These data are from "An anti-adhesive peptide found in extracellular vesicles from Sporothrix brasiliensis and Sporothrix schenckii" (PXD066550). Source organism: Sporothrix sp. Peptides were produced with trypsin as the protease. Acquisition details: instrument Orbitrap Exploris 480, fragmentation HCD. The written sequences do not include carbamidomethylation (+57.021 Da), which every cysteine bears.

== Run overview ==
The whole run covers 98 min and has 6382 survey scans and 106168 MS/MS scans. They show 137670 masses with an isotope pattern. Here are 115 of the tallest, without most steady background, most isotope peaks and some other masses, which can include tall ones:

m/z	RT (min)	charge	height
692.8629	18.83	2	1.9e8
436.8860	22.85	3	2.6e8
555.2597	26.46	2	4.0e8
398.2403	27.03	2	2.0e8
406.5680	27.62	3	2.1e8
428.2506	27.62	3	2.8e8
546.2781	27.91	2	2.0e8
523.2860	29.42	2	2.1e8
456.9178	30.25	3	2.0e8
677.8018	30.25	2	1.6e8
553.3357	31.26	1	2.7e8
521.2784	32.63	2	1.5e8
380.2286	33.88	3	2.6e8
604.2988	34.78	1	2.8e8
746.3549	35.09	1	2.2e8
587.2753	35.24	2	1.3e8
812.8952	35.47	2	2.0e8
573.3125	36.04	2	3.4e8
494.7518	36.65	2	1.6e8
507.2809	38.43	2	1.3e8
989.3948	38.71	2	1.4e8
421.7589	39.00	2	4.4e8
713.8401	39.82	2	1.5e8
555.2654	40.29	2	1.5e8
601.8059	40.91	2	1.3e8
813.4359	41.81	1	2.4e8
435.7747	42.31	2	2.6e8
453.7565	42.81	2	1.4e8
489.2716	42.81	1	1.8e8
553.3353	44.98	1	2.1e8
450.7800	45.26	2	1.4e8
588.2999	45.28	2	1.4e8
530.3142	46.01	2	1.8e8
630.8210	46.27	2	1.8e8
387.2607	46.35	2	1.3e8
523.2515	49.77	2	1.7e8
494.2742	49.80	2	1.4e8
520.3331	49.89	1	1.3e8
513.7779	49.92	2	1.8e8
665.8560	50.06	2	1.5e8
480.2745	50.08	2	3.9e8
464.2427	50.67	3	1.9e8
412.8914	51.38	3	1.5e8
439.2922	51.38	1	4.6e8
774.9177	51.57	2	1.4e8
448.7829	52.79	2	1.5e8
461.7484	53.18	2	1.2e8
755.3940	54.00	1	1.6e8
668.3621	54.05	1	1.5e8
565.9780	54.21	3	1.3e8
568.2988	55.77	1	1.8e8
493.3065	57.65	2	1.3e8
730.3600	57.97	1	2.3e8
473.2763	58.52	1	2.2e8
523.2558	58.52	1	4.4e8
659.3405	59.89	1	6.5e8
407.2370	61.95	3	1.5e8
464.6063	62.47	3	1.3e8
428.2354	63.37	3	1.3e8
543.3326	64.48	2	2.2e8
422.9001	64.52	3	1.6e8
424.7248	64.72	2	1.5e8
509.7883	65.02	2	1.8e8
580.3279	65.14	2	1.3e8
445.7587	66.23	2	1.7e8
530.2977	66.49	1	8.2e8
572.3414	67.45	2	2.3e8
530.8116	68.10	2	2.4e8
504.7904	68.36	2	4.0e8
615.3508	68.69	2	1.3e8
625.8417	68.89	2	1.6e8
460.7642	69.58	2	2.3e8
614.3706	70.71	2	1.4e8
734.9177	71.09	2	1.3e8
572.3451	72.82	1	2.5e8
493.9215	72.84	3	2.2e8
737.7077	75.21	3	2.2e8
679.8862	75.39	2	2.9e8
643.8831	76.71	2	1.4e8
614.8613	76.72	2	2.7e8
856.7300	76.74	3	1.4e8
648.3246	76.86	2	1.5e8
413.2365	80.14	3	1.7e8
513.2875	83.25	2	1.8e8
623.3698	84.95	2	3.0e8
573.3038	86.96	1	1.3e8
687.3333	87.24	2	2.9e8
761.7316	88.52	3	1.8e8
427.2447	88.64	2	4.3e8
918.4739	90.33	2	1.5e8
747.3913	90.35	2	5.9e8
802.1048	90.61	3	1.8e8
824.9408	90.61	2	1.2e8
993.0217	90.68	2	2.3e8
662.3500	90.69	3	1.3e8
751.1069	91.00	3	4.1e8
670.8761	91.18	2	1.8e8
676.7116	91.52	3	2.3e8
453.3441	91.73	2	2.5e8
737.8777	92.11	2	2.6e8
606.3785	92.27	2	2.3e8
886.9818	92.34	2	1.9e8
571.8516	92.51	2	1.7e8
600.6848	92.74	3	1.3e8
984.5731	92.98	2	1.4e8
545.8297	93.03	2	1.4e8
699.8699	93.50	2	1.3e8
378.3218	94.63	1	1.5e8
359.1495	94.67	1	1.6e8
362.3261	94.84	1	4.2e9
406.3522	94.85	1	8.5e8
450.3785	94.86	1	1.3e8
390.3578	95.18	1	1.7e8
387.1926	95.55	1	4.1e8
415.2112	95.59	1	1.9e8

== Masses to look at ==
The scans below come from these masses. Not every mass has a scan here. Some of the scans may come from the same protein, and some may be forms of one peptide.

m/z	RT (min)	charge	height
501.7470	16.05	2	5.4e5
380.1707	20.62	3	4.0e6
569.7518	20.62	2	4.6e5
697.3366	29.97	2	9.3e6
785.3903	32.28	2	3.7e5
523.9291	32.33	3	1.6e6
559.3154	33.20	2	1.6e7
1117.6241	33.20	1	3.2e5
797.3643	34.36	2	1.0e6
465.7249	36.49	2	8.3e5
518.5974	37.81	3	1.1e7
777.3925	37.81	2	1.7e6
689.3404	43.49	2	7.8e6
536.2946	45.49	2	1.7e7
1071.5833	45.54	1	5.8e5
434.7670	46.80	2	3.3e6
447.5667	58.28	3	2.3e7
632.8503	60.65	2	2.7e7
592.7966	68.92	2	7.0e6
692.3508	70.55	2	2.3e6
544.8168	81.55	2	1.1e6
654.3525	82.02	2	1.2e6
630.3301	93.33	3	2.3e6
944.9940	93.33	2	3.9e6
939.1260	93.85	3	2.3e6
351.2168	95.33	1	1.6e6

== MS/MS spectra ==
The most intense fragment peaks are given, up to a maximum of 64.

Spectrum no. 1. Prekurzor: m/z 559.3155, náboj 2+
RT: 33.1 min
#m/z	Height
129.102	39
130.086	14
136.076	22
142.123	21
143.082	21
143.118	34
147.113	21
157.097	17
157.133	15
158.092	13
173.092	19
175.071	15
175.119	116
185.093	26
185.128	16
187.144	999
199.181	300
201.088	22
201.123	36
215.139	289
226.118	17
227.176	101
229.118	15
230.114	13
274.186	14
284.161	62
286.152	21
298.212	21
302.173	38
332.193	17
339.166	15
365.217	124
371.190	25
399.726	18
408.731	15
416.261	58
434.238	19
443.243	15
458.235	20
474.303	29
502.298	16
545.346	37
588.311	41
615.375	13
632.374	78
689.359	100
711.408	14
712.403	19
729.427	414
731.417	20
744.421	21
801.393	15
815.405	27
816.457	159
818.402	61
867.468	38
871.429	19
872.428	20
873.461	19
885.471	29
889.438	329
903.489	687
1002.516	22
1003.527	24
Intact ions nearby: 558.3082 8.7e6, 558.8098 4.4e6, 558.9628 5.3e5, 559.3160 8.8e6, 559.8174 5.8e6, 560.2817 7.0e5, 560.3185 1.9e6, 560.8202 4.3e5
Matched peaks: 175.119 y_1 +R; 274.186 y_2 +V; 474.303 y_4 +TV; 545.346 y_5 +A; 632.374 y_6 +S; 729.427 y_7 +P; 365.217 y_7(2+); 816.457 y_8 +S; 408.731 y_8(2+); 903.489 y_9 +S; 215.139 b_2 +TL; 302.173 b_3 +S; 158.092 y_1-NH3; 711.408 y_7-H2O; 712.403 y_7-NH3; 399.726 y_8-H2O(2+); 885.471 y_9-H2O; 443.243 y_9-H2O(2+); 284.161 b_3-H2O; 371.190 b_4-H2O; 187.144 a_2; 157.097 internal SP-CO; 173.092 internal AT; 175.071 internal SS; 185.093 internal SP; 201.123 internal LS
Peptide matches:
1) TLSSPSATVVR [0.99]

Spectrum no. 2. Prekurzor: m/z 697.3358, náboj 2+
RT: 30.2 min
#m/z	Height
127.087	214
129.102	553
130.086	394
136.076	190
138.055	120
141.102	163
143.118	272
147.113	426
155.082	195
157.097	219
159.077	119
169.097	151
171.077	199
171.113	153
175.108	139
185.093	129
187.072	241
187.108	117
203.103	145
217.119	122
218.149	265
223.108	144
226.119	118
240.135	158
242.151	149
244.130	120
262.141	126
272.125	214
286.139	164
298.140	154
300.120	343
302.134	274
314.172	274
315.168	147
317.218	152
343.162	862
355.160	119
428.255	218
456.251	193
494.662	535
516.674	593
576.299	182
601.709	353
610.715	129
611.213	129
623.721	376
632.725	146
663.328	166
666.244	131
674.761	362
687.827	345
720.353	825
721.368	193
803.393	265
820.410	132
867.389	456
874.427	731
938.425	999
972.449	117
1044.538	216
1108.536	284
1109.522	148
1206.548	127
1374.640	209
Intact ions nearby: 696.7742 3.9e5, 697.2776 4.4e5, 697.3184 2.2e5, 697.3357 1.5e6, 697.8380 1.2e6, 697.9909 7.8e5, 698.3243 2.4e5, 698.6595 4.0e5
Matched peaks: 147.113 y_1 +K; 218.149 y_2 +A; 317.218 y_3 +V; 576.299 y_6 +GSD; 663.328 y_7 +S; 720.353 y_8 +G; 867.389 y_9 +M[+15.9949]; 938.425 y_10 +A; 1108.536 y_12 +GI; 187.072 b_2 +AD; 286.139 b_3 +V; 343.162 b_4 +G; 129.102 y_1-H2O; 130.086 y_1-NH3; 803.393 y_9-CH4SO; 874.427 y_10-CH4SO; 1044.538 y_12-CH4SO; 159.077 a_2; 315.168 a_4; 242.151 internal GIA; 272.125 internal DVG; 302.134 internal SDV
Peptide matches:
1) ADVGIAM[+15.9949]GSGSDVAK [0.99]

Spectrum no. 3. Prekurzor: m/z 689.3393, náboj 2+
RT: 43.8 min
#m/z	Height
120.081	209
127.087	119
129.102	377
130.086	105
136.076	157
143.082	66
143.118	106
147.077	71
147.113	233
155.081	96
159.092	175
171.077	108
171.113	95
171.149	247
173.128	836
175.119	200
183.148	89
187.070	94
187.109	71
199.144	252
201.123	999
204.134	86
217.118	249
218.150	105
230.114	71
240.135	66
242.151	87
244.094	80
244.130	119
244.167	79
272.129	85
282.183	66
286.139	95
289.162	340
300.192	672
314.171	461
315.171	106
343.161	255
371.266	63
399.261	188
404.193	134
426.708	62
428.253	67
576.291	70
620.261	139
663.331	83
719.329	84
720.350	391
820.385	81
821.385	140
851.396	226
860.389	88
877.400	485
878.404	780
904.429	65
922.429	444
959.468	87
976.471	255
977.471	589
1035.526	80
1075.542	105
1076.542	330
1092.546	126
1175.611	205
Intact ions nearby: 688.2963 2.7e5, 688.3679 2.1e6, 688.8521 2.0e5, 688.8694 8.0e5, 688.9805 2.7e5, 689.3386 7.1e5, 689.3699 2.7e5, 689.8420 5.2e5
Relative to scan 2, this peptide measures about 15.99 Da lighter. The peaks in common include scan 2's b_2, b_3, b_4, y_1, y_2, y_6, y_7 and y_8. Moved by the same mass: scan 2's y_9 to 851.396, y_10 to 922.429, y_12 to 1092.546.
Matched peaks: 147.113 y_1 +K; 218.150 y_2 +A; 576.291 y_6; 663.331 y_7 +S; 720.350 y_8 +G; 851.396 y_9 +M; 922.429 y_10 +A; 1035.526 y_11 +I; 1092.546 y_12 +G; 187.070 b_2 +AD; 286.139 b_3 +V; 343.161 b_4 +G; 129.102 y_1-H2O; 130.086 y_1-NH3; 201.123 y_2-NH3; 300.192 y_3-NH3; 904.429 y_10-H2O; 242.151 internal GIA
Peptide matches:
1) ADVGIAMGSGSDVAK [0.99]
Apparently also in the isolation window: TVVVVGTVTDDNR, 2+, precursor 687.86. Ions: 175.119 y_1; 289.162 y_2; 399.261 b_4; 620.261 y_5; 719.329 y_6; 820.385 y_7; 877.400 y_8; 976.471 y_9; 1075.542 y_10

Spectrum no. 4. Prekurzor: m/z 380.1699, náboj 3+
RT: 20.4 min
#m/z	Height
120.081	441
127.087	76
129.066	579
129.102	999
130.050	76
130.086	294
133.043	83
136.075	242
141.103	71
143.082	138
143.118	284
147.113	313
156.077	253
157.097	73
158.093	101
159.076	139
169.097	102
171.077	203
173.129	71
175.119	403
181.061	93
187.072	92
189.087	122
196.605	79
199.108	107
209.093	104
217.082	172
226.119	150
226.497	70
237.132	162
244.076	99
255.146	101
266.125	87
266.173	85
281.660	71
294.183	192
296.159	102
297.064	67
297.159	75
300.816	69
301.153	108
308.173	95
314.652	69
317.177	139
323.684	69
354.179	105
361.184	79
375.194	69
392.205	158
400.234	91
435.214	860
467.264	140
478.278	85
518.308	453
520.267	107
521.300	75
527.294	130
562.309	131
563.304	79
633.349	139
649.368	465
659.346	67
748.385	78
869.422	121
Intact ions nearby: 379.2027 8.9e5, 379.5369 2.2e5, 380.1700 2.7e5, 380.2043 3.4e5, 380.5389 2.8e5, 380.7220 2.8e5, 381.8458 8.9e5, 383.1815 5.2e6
Matched peaks: 156.077 y_1 +H; 255.146 y_2 +V; 392.205 y_3 +H; 196.605 y_3(2+); 562.309 y_5 +GI; 281.660 y_5(2+); 633.349 y_6 +A; 317.177 y_6(2+); 748.385 y_7 +D; 133.043 imm C(cam)
Peptide matches:
1) ECTDAGIHVH [0.85]

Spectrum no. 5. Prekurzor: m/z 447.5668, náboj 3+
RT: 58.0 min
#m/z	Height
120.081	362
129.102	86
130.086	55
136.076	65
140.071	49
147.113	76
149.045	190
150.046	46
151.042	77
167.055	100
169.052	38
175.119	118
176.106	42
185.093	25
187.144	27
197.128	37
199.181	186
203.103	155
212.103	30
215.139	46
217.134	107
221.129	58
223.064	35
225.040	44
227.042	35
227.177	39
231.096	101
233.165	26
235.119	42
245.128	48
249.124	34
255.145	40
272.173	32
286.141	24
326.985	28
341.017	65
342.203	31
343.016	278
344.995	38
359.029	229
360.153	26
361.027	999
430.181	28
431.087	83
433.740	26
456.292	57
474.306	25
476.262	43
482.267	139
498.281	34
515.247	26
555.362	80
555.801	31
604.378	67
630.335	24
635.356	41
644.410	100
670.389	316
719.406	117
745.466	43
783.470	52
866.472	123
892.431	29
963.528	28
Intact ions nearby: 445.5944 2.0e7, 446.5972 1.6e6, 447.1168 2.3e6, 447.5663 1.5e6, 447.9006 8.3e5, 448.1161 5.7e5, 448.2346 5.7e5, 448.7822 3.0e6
Matched peaks: 175.119 y_1 +R; 604.378 y_5; 719.406 y_6 +D; 866.472 y_7 +F; 433.740 y_7(2+); 963.528 y_8 +P; 482.267 y_8(2+); 555.801 y_9(2+) +F; 231.096 b_2 +TE; 360.153 b_3-H2O; 203.103 a_2; 120.081 imm F
Peptide matches:
1) TEFPFDSTIKR [0.99]

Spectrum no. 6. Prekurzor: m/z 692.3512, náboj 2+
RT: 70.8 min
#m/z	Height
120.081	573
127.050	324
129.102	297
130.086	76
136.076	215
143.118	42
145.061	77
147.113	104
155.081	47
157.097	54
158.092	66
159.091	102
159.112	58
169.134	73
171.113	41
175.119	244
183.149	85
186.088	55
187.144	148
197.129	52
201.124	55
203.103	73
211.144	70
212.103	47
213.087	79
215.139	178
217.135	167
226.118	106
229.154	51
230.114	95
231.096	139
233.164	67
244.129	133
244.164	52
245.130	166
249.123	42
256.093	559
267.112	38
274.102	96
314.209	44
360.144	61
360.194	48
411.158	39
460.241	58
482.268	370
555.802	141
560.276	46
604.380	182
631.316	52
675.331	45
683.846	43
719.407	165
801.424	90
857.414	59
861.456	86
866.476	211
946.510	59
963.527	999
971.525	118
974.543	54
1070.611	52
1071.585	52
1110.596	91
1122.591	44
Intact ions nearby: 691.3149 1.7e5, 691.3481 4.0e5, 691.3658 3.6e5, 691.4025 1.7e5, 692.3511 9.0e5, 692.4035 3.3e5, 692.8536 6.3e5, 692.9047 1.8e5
Against scan 5, the neutral mass is about 43.01 Da heavier. Shared peaks include scan 5's y_1, y_5, y_6, y_7, y_8, y_8(2+) and y_9(2+). Shifted by that mass: scan 5's b_2 to 274.102.
Matched peaks: 175.119 y_1 +R; 604.380 y_5; 719.407 y_6 +D; 866.476 y_7 +F; 963.527 y_8 +P; 482.268 y_8(2+); 1110.596 y_9 +F; 555.802 y_9(2+); 145.061 b_1 +[+43.0058]-T; 274.102 b_2 +E; 158.092 y_1-NH3; 946.510 y_8-NH3; 256.093 b_2-H2O; 187.144 internal TI-CO; 197.129 internal TI-H2O; 215.139 internal TI; 217.135 internal FP-CO; 245.130 internal FP; 120.081 imm F
Peptide matches:
1) [+43.0058]-TEFPFDSTIKR [0.90]

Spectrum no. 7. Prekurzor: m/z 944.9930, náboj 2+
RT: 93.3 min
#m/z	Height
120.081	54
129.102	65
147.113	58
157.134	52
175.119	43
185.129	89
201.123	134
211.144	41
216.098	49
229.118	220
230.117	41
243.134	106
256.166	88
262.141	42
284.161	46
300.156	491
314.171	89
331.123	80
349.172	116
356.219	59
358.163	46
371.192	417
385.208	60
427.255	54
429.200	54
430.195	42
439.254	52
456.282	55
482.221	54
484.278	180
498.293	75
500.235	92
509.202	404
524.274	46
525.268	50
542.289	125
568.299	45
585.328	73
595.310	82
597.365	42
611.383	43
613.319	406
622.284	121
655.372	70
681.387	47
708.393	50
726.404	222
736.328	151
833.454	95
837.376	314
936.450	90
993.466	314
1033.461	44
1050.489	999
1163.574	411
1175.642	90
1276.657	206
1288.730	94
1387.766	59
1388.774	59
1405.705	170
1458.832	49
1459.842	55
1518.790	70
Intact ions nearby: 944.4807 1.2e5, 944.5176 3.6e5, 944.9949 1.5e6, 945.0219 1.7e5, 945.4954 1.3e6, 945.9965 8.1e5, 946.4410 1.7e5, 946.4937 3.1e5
Matched peaks: 147.113 y_1 +K; 262.141 y_2 +D; 349.172 y_3 +S; 509.202 y_4 +C; 622.284 y_5 +I; 736.328 y_6 +N; 837.376 y_7 +T; 936.450 y_8 +V; 993.466 y_9 +G; 1050.489 y_10 +G; 1163.574 y_11 +L; 1276.657 y_12 +L; 1405.705 y_13 +E; 1518.790 y_14 +L; 229.118 b_2 +DL; 300.156 b_3 +A; 371.192 b_4 +A; 484.278 b_5 +L; 613.319 b_6 +E; 726.404 b_7 +L; 129.102 y_1-H2O; 1033.461 y_10-NH3; 595.310 b_6-H2O; 708.393 b_7-H2O; 201.123 a_2; 456.282 a_5; 585.328 a_6; 157.134 internal LA-CO; 185.129 internal LA; 216.098 internal TN; 243.134 internal LE; 256.166 internal LAA; 314.171 internal ALE; 356.219 internal LEL; 385.208 internal AALE; 427.255 internal ALEL
Peptide matches:
1) DLAALELLGGVTNICSDK [0.99]

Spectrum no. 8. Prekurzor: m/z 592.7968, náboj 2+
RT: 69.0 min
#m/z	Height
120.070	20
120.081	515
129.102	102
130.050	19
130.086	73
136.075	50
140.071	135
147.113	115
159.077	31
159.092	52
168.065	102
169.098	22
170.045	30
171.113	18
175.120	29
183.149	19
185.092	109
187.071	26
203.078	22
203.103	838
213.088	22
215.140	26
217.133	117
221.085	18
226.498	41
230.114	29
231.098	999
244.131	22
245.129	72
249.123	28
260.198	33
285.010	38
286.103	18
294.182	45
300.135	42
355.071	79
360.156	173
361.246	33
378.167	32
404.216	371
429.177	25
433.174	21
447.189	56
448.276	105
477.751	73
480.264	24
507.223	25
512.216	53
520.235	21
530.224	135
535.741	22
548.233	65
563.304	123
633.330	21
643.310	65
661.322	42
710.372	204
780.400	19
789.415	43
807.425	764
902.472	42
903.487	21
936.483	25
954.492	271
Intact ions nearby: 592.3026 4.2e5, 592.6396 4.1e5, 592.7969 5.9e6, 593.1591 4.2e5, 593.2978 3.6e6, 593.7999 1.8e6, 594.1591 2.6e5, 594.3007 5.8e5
Against scan 5, this peptide measures about 156.10 Da lighter. The peaks in common include that scan's b_2. Shifted by that mass, divided by the ion's charge: scan 5's y_5 to 448.276 (y_4 here), y_6 to 563.304 (y_5 here), y_7 to 710.372 (y_6 here), y_8 to 807.425 (y_7 here), y_8(2+) to 404.216 (y_7(2+) here).
Matched peaks: 147.113 y_1 +K; 260.198 y_2 +I; 361.246 y_3 +T; 448.276 y_4 +S; 563.304 y_5 +D; 710.372 y_6 +F; 807.425 y_7 +P; 404.216 y_7(2+); 954.492 y_8 +F; 477.751 y_8(2+); 231.098 b_2 +TE; 378.167 b_3 +F; 129.102 y_1-H2O; 130.086 y_1-NH3; 789.415 y_7-H2O; 936.483 y_8-H2O; 213.088 b_2-H2O; 360.156 b_3-H2O; 203.103 a_2; 215.140 internal TI; 217.133 internal FP-CO; 245.129 internal FP; 447.189 internal PFDS; 507.223 internal FPFD; 548.233 internal PFDST; 661.322 internal PFDSTI; 120.081 imm F
Peptide matches:
1) TEFPFDSTIK [0.99]

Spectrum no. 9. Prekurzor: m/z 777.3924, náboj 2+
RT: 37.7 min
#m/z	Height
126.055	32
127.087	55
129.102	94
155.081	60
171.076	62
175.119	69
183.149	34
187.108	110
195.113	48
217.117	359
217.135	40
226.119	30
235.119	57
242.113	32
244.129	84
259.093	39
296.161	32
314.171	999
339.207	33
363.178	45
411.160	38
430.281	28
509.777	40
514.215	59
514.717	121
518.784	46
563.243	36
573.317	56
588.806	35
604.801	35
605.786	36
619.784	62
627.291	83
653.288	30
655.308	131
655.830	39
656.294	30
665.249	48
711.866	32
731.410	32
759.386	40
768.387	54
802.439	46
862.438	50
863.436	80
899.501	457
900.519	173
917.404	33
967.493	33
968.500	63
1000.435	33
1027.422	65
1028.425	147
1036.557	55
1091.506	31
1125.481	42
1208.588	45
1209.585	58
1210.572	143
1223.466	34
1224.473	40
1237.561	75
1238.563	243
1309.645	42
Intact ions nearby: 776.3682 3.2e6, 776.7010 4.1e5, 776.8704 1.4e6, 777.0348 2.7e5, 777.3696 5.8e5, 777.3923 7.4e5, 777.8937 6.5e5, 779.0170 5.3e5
Matched peaks: 175.119 y_1 +R; 430.281 y_4 +AIA; 731.410 y_7 +TAE; 802.439 y_8 +A; 899.501 y_9 +P; 1036.557 y_10 +H; 518.784 y_10(2+); 1208.588 y_12 +GD; 604.801 y_12(2+); 1309.645 y_13 +T; 711.866 y_14(2+) +L; 509.777 y_10-H2O(2+); 217.135 a_2; 768.387 precursor-H2O(2+); 1209.585 y_12 M+1
Peptide matches:
1) MLTGDHPATAEAIAR [0.99]

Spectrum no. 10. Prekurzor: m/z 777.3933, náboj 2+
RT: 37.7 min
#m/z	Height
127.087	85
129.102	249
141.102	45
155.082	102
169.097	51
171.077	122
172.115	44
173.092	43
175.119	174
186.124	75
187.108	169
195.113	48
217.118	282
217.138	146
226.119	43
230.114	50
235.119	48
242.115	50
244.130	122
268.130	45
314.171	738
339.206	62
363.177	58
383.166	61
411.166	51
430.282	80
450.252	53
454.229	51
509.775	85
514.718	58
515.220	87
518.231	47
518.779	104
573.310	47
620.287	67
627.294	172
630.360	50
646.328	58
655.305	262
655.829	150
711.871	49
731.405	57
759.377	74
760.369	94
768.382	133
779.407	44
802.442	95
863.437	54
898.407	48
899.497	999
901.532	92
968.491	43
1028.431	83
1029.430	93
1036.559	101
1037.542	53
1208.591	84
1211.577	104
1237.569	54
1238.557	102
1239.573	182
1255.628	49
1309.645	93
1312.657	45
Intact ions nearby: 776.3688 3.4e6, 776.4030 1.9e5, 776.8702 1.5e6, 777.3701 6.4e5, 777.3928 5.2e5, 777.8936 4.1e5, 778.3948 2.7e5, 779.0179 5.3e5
The same precursor as scan 9 and at about the same time. Recurring here: scan 9's y_7, y_8, y_9, y_10, y_10(2+), y_12, y_13 and y_14(2+).
Matched peaks: 175.119 y_1 +R; 430.282 y_4 +AIA; 630.360 y_6 +AE; 731.405 y_7 +T; 802.442 y_8 +A; 899.497 y_9 +P; 450.252 y_9(2+); 1036.559 y_10 +H; 518.779 y_10(2+); 1208.591 y_12 +GD; 1309.645 y_13 +T; 711.871 y_14(2+) +L; 518.231 b_5; 509.775 y_10-H2O(2+); 646.328 y_13-H2O(2+); 217.138 a_2; 768.382 precursor-H2O(2+); 226.119 internal ATA-H2O; 244.130 internal ATA; 314.171 internal EAI; 411.166 internal TGDH
Peptide matches:
1) MLTGDHPATAEAIAR [0.99]

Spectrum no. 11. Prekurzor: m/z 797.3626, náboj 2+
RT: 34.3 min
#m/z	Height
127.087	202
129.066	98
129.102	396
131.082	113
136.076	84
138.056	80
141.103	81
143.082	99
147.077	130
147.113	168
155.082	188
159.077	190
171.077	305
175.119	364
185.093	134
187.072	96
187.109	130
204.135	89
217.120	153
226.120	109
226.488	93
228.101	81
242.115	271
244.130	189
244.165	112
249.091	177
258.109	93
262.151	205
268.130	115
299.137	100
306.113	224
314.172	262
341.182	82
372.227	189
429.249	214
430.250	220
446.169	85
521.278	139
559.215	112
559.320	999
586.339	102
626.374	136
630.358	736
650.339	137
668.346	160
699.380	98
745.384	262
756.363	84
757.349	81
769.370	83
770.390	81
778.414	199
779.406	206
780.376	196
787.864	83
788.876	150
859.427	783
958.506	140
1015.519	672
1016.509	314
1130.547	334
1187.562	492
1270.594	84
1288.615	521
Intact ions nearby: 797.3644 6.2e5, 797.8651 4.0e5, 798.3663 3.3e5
Matched peaks: 175.119 y_1 +R; 262.151 y_2 +S; 559.320 y_5 +PSL; 630.358 y_6 +A; 745.384 y_7 +D; 859.427 y_8 +N; 1015.519 y_10 +GV; 1130.547 y_11 +D; 1187.562 y_12 +G; 1288.615 y_13 +T; 159.077 b_2 +SA; 306.113 b_3 +M[+15.9949]; 1270.594 y_13-H2O; 242.115 b_3-CH4SO; 446.169 b_5-H2O; 131.082 a_2; 185.093 internal PS; 187.072 internal DA; 249.091 internal M[+15.9949]T
Peptide matches:
1) SAM[+15.9949]TGDGVNDAPSLSR [0.99]

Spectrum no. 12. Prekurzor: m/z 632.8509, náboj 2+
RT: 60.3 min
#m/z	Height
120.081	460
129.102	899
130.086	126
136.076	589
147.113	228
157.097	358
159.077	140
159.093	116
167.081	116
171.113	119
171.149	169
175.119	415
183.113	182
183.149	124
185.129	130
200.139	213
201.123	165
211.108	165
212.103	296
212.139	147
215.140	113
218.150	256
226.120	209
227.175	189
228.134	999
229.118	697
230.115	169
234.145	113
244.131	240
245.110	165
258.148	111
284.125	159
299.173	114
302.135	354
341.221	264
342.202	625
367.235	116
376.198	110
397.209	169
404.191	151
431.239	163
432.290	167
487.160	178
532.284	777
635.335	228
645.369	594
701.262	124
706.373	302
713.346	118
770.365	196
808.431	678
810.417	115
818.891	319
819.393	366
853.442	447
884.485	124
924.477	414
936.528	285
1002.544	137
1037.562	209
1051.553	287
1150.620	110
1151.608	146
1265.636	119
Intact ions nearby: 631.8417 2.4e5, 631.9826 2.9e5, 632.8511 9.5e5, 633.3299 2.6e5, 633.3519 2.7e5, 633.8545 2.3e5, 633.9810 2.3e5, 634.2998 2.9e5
Matched peaks: 147.113 y_1 +K; 234.145 y_2 +S; 635.335 y_6; 706.373 y_7 +A; 853.442 y_8 +F; 924.477 y_9 +A; 1037.562 y_10 +L; 1151.608 y_11 +N; 228.134 b_2 +IN; 341.221 b_3 +L; 129.102 y_1-H2O; 130.086 y_1-NH3; 211.108 b_2-NH3; 200.139 a_2; 299.173 internal NLA; 120.081 imm F
Peptide matches:
1) INLAFASTNVSK [0.99]

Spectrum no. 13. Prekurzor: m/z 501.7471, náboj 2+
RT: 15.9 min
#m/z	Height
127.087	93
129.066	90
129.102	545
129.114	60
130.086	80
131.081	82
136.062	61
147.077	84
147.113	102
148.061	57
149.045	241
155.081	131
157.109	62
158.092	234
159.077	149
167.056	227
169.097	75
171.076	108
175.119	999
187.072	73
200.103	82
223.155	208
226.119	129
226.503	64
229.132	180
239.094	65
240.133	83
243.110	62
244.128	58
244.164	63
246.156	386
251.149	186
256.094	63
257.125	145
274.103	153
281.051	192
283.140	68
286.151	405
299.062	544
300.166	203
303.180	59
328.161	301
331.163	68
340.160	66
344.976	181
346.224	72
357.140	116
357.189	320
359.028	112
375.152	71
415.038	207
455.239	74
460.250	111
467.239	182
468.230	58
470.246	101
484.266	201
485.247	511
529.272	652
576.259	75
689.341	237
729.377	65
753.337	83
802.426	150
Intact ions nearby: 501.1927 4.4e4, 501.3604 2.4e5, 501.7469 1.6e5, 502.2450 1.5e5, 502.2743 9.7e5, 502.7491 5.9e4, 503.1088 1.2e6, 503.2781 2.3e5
Matched peaks: 175.119 y_1 +R; 246.156 y_2 +A; 529.272 y_5 +PAD; 159.077 b_2 +TG; 274.103 b_3 +D; 375.152 b_4 +T; 157.109 y_1-H2O; 158.092 y_1-NH3; 229.132 y_2-NH3; 256.094 b_3-H2O; 357.140 b_4-H2O; 131.081 a_2; 129.114 imm R
Peptide matches:
1) TGDTVPADAR [0.90]

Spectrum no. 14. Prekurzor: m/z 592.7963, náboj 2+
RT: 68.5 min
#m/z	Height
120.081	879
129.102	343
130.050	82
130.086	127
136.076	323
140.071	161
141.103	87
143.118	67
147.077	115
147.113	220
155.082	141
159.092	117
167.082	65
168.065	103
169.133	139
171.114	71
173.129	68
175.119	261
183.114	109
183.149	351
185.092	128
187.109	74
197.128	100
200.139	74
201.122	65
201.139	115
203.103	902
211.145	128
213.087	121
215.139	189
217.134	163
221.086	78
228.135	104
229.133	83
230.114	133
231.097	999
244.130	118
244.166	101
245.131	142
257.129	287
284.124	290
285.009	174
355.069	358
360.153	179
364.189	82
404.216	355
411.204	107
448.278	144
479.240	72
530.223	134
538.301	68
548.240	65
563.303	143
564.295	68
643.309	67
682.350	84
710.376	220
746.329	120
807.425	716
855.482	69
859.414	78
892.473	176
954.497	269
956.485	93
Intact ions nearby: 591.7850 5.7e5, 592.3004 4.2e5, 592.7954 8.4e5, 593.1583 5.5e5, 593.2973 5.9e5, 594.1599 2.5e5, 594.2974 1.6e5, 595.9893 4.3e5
The same precursor as scan 8. Shared peaks include scan 8's b_2, y_1, y_4, y_5, y_6, y_7, y_7(2+) and y_8.
Matched peaks: 147.113 y_1 +K; 448.278 y_4 +STI; 563.303 y_5 +D; 710.376 y_6 +F; 807.425 y_7 +P; 404.216 y_7(2+); 954.497 y_8 +F; 231.097 b_2 +TE; 129.102 y_1-H2O; 130.086 y_1-NH3; 213.087 b_2-H2O; 360.153 b_3-H2O; 203.103 a_2; 197.128 internal TI-H2O; 215.139 internal TI; 120.081 imm F
Peptide matches:
1) TEFPFDSTIK [0.99]

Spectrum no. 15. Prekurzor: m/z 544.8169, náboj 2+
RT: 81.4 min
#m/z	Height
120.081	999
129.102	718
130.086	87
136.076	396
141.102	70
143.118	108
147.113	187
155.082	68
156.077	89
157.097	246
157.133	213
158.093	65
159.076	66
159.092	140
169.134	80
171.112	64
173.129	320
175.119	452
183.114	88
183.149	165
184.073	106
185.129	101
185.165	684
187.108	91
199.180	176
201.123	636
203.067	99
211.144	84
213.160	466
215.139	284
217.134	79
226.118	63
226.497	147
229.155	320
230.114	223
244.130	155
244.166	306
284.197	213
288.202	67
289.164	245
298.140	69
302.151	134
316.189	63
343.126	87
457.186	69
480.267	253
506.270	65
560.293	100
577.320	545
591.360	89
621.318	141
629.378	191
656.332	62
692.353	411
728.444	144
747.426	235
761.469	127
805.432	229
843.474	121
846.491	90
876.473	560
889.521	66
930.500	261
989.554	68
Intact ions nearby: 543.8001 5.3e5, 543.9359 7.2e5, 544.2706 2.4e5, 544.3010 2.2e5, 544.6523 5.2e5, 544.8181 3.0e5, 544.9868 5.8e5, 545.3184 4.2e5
Matched peaks: 302.151 y_2 +PW; 621.318 y_4 +YR; 692.353 y_5 +A; 805.432 y_6 +I; 876.473 y_7 +A; 989.554 y_8 +L; 213.160 b_2 +VL; 284.197 b_3 +A; 185.165 a_2; 136.076 imm Y; 159.092 imm W
Peptide matches:
1) VLAIAYRPW [0.99]

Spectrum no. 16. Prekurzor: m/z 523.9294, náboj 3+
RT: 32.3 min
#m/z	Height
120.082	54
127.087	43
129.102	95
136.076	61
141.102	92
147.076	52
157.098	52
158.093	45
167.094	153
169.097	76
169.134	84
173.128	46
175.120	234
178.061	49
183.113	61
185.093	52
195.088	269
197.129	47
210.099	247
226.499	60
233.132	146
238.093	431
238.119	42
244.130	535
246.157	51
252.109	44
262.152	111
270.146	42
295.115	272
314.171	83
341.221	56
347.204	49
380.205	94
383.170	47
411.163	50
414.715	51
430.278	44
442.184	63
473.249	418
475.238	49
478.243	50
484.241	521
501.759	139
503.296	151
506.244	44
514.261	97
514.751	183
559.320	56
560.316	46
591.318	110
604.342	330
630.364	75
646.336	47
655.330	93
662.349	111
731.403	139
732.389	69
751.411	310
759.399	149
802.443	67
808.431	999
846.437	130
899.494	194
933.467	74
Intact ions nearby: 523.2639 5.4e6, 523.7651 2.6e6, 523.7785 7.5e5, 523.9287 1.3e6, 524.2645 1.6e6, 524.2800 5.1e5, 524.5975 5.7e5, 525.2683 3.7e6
Against scan 10, this peptide measures about 15.99 Da heavier. Recurring here: that scan's y_1, y_4, y_6, y_7, y_8 and y_9.
Matched peaks: 175.120 y_1 +R; 246.157 y_2 +A; 430.278 y_4 +AI; 559.320 y_5 +E; 630.364 y_6 +A; 731.403 y_7 +T; 802.443 y_8 +A; 899.494 y_9 +P; 655.330 y_13(2+); 158.093 y_1-NH3; 197.129 b_2-CH4SO; 233.132 a_2
Peptide matches:
1) M[+15.9949]LTGDHPATAEAIAR [0.90]

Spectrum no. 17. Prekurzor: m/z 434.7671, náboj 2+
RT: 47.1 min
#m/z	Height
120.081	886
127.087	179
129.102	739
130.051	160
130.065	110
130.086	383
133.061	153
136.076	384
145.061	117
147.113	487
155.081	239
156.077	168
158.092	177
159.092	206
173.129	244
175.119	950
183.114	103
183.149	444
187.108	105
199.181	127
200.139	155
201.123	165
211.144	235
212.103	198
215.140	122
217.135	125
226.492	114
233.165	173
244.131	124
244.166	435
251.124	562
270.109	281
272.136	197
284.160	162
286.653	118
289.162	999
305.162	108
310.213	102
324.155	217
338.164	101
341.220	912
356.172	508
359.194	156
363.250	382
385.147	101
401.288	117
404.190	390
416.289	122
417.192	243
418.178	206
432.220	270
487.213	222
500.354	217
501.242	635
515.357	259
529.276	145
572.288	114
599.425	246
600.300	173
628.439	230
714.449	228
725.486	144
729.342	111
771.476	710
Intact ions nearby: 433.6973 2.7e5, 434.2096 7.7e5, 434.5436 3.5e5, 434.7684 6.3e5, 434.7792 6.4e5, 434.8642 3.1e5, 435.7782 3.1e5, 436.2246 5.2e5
Matched peaks: 175.119 y_1 +R; 401.288 y_3 +LL; 500.354 y_4 +V; 599.425 y_5 +V; 714.449 y_6 +D; 771.476 y_7 +G; 155.081 b_2 +PG; 270.109 b_3 +D; 158.092 y_1-NH3; 127.087 a_2
Peptide matches:
1) PGDVVLLR [0.99]

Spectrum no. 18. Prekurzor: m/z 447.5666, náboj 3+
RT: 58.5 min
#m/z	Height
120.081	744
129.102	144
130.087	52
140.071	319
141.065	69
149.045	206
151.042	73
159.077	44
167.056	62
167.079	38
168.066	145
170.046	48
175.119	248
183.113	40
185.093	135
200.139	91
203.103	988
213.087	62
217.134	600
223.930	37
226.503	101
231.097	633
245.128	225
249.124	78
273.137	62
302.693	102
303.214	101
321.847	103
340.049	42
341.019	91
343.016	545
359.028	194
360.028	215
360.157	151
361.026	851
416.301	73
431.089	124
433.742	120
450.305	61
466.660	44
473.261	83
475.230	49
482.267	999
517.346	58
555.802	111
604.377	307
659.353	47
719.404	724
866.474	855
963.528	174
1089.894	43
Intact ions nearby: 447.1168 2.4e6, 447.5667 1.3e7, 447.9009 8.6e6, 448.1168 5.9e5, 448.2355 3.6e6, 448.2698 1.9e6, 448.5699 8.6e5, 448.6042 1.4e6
The same precursor as scan 5. Shared peaks include scan 5's y_1, y_5, y_6, y_7, y_7(2+), y_8, y_8(2+) and y_9(2+).
Matched peaks: 175.119 y_1 +R; 303.214 y_2 +K; 416.301 y_3 +I; 517.346 y_4 +T; 604.377 y_5 +S; 302.693 y_5(2+); 719.404 y_6 +D; 866.474 y_7 +F; 433.742 y_7(2+); 963.528 y_8 +P; 482.267 y_8(2+); 321.847 y_8(3+); 555.802 y_9(2+) +F; 231.097 b_2 +TE; 200.139 y_3-NH3(2+); 473.261 y_8-H2O(2+); 213.087 b_2-H2O; 360.157 b_3-H2O; 203.103 a_2; 217.134 internal FP-CO; 245.128 internal FP; 120.081 imm F
Peptide matches:
1) TEFPFDSTIKR [0.99]

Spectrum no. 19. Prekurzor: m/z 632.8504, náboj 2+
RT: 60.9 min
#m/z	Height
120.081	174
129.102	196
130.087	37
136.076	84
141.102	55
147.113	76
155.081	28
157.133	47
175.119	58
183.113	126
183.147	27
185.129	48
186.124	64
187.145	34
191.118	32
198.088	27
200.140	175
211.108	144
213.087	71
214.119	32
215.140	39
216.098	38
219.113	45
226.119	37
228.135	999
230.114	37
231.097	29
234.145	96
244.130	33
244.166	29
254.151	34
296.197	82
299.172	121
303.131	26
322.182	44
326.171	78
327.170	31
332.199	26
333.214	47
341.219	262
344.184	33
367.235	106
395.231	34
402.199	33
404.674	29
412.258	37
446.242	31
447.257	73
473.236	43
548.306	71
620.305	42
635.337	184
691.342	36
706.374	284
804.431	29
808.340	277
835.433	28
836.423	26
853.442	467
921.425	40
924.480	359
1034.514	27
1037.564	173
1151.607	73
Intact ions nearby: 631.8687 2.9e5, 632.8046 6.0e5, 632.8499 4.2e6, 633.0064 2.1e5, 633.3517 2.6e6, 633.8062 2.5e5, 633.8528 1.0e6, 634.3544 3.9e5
The same precursor as scan 12. Shared peaks include scan 12's y_1, y_2, y_6, y_7, y_8, y_9, y_10 and y_11.
Matched peaks: 147.113 y_1 +K; 234.145 y_2 +S; 333.214 y_3 +V; 447.257 y_4 +N; 548.306 y_5 +T; 635.337 y_6 +S; 706.374 y_7 +A; 853.442 y_8 +F; 924.480 y_9 +A; 1037.564 y_10 +L; 1151.607 y_11 +N; 228.135 b_2 +IN; 341.219 b_3 +L; 412.258 b_4 +A; 129.102 y_1-H2O; 130.087 y_1-NH3; 835.433 y_8-H2O; 836.423 y_8-NH3; 211.108 b_2-NH3; 395.231 b_4-NH3; 200.140 a_2; 157.133 internal LA-CO; 185.129 internal LA; 186.124 internal NV-CO; 191.118 internal AF-CO; 198.088 internal TN-H2O; 214.119 internal NV; 216.098 internal TN; 219.113 internal AF; 299.172 internal NLA; 303.131 internal STN; 332.199 internal LAF; 402.199 internal STNV; 446.242 internal NLAF; 120.081 imm F
Peptide matches:
1) INLAFASTNVSK [0.99]

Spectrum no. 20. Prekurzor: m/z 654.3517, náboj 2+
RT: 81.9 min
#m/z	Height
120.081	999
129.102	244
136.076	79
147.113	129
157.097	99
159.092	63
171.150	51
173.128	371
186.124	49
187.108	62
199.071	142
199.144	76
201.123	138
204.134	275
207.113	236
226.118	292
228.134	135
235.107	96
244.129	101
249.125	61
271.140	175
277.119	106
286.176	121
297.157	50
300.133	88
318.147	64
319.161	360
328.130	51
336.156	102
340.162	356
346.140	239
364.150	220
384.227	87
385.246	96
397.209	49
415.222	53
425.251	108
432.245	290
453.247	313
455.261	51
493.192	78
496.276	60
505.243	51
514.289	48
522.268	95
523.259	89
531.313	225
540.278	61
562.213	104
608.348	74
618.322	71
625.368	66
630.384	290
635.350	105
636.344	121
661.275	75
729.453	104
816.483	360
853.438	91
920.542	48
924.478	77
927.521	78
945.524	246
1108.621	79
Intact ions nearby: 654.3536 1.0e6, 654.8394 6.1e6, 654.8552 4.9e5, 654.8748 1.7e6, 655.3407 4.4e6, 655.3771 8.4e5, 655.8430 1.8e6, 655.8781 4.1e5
Matched peaks: 147.113 y_1 +K; 853.438 y_8; 924.478 y_9 +A; 157.097 b_1 +[+43.0058]-I; 271.140 b_2 +N; 384.227 b_3 +L; 455.261 b_4 +A; 129.102 a_1; 120.081 imm F
Peptide matches:
1) [+43.0058]-INLAFASTNVSK [0.40]

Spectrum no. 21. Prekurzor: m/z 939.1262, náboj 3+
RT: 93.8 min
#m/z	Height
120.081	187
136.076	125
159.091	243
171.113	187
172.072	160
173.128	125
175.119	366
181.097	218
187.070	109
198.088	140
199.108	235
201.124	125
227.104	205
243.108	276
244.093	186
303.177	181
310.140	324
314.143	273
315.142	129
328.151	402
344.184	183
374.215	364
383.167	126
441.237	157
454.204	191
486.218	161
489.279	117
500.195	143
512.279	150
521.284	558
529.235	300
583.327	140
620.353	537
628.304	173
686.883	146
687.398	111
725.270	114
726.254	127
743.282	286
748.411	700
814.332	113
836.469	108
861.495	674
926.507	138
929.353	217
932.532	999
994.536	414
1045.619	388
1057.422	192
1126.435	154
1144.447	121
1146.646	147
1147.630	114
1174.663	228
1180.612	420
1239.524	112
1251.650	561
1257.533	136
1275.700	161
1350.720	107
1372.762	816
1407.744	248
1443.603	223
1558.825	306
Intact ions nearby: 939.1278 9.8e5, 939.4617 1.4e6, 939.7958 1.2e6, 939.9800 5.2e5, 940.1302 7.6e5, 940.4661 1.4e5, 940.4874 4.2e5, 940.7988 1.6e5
Matched peaks: 175.119 y_1 +R; 303.177 y_2 +Q; 374.215 y_3 +A; 521.284 y_4 +F; 620.353 y_5 +V; 748.411 y_6 +Q; 861.495 y_7 +L; 932.532 y_8 +A; 1045.619 y_9 +I; 1174.663 y_10 +E; 1275.700 y_11 +T; 1372.762 y_12 +P; 686.883 y_12(2+); 1558.825 y_14 +GE; 244.093 b_2 +QD; 743.282 b_7; 1057.422 b_9 +WQ; 1144.447 b_10 +S; 1257.533 b_11 +I; 1443.603 b_13 +GE; 725.270 b_7-H2O; 726.254 b_7-NH3; 1126.435 b_10-H2O; 1239.524 b_11-H2O; 171.113 internal IG; 173.128 internal SI-CO; 181.097 internal PT-H2O; 187.070 internal GE; 199.108 internal PT; 201.124 internal SI; 227.104 internal PE; 310.140 internal EPT-H2O; 328.151 internal EPT; 344.184 internal TEI; 441.237 internal PTEI; 500.195 internal PESGE; 120.081 imm F; 159.091 imm W
Peptide matches:
1) QDPESGEWQSIGEPTEIALQVFAQR [0.99]

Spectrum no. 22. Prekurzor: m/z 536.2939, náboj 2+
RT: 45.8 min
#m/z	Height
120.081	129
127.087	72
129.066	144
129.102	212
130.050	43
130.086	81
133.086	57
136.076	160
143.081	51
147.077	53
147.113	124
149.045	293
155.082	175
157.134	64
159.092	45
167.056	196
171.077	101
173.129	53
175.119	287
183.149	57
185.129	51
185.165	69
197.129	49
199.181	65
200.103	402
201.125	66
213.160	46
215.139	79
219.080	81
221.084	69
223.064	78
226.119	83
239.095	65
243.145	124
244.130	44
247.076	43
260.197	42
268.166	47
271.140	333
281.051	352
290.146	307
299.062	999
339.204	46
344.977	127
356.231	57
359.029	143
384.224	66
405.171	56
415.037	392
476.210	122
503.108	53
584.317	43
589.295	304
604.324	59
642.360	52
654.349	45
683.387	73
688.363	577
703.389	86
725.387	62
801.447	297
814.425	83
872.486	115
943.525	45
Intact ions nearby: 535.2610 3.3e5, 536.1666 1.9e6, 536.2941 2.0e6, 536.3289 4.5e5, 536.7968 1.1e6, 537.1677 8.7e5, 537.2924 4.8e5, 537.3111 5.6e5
Matched peaks: 175.119 y_1 +R; 290.146 y_2 +D; 405.171 y_3 +D; 476.210 y_4 +A; 589.295 y_5 +L; 688.363 y_6 +V; 801.447 y_7 +I; 872.486 y_8 +A; 943.525 y_9 +A; 129.066 b_2 +GA; 200.103 b_3 +A; 271.140 b_4 +A; 384.224 b_5 +I; 243.145 a_4; 356.231 a_5
Peptide matches:
1) GAAAIVLADDR [0.99]

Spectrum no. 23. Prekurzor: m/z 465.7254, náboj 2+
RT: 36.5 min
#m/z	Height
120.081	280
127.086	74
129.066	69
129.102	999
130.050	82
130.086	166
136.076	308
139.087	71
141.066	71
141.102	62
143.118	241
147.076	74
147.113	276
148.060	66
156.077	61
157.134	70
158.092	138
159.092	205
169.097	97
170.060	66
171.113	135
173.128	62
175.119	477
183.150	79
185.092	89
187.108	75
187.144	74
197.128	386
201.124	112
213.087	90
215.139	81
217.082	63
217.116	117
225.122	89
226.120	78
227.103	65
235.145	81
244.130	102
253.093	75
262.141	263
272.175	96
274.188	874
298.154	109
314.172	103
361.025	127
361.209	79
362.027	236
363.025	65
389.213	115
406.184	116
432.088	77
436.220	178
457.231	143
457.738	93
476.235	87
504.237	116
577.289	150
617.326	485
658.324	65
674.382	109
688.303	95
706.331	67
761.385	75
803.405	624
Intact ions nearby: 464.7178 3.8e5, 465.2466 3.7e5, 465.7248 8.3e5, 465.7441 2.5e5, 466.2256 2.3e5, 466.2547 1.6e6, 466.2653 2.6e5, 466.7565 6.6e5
Matched peaks: 147.113 y_1 +K; 262.141 y_2 +D; 361.209 y_3 +V; 476.235 y_4 +D; 577.289 y_5 +T; 706.331 y_6 +E; 225.122 b_2 +[-17.0265]-QL; 129.102 y_1-H2O; 130.086 y_1-NH3; 244.130 y_2-H2O; 688.303 y_6-H2O; 197.128 a_2
Peptide matches:
1) [-17.0265]-QLETDVDK [0.99]

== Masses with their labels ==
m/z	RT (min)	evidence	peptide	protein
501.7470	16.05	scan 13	TGDTVPADAR	cta3
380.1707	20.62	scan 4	ECTDAGIHVH	cta3
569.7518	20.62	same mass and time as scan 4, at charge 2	ECTDAGIHVH	cta3
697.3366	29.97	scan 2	ADVGIAM[+15.9949]GSGSDVAK	cta3
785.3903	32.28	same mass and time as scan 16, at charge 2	M[+15.9949]LTGDHPATAEAIAR	cta3
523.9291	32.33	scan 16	M[+15.9949]LTGDHPATAEAIAR	cta3
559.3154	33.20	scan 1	TLSSPSATVVR	cta3
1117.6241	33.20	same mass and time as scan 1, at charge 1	TLSSPSATVVR	cta3
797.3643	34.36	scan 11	SAM[+15.9949]TGDGVNDAPSLSR	cta3
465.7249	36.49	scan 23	[-17.0265]-QLETDVDK	cta3
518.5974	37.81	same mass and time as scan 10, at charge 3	MLTGDHPATAEAIAR	cta3
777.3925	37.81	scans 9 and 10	MLTGDHPATAEAIAR	cta3
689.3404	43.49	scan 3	ADVGIAMGSGSDVAK	cta3
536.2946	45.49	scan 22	GAAAIVLADDR	cta3
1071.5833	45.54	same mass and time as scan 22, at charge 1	GAAAIVLADDR	cta3
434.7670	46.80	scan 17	PGDVVLLR	cta3
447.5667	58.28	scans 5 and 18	TEFPFDSTIKR	cta3
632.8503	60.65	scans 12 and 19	INLAFASTNVSK	a variant or close relative of cta3
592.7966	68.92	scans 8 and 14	TEFPFDSTIK	cta3
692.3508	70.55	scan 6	[+43.0058]-TEFPFDSTIKR	cta3
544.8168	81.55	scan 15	VLAIAYRPW	cta3
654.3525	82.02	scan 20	[+43.0058]-INLAFASTNVSK (only a guess)	a variant or close relative of cta3, if the peptide is right
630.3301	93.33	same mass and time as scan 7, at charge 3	DLAALELLGGVTNICSDK	cta3
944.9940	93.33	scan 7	DLAALELLGGVTNICSDK	cta3
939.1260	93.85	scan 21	QDPESGEWQSIGEPTEIALQVFAQR	cta3
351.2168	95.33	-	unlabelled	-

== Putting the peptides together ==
- Scans 1, 2, 3, 4, 5, 6, 7, 8, 9, 10, 11, 12, 13, 14, 15, 16, 17, 18, 19, 21, 22 and 23: 15 peptides of P-type Na(+) transporter (cta3, A0ABP0DS30, Sporothrix epigloea) or of its close relatives. Scan 20 may belong here too.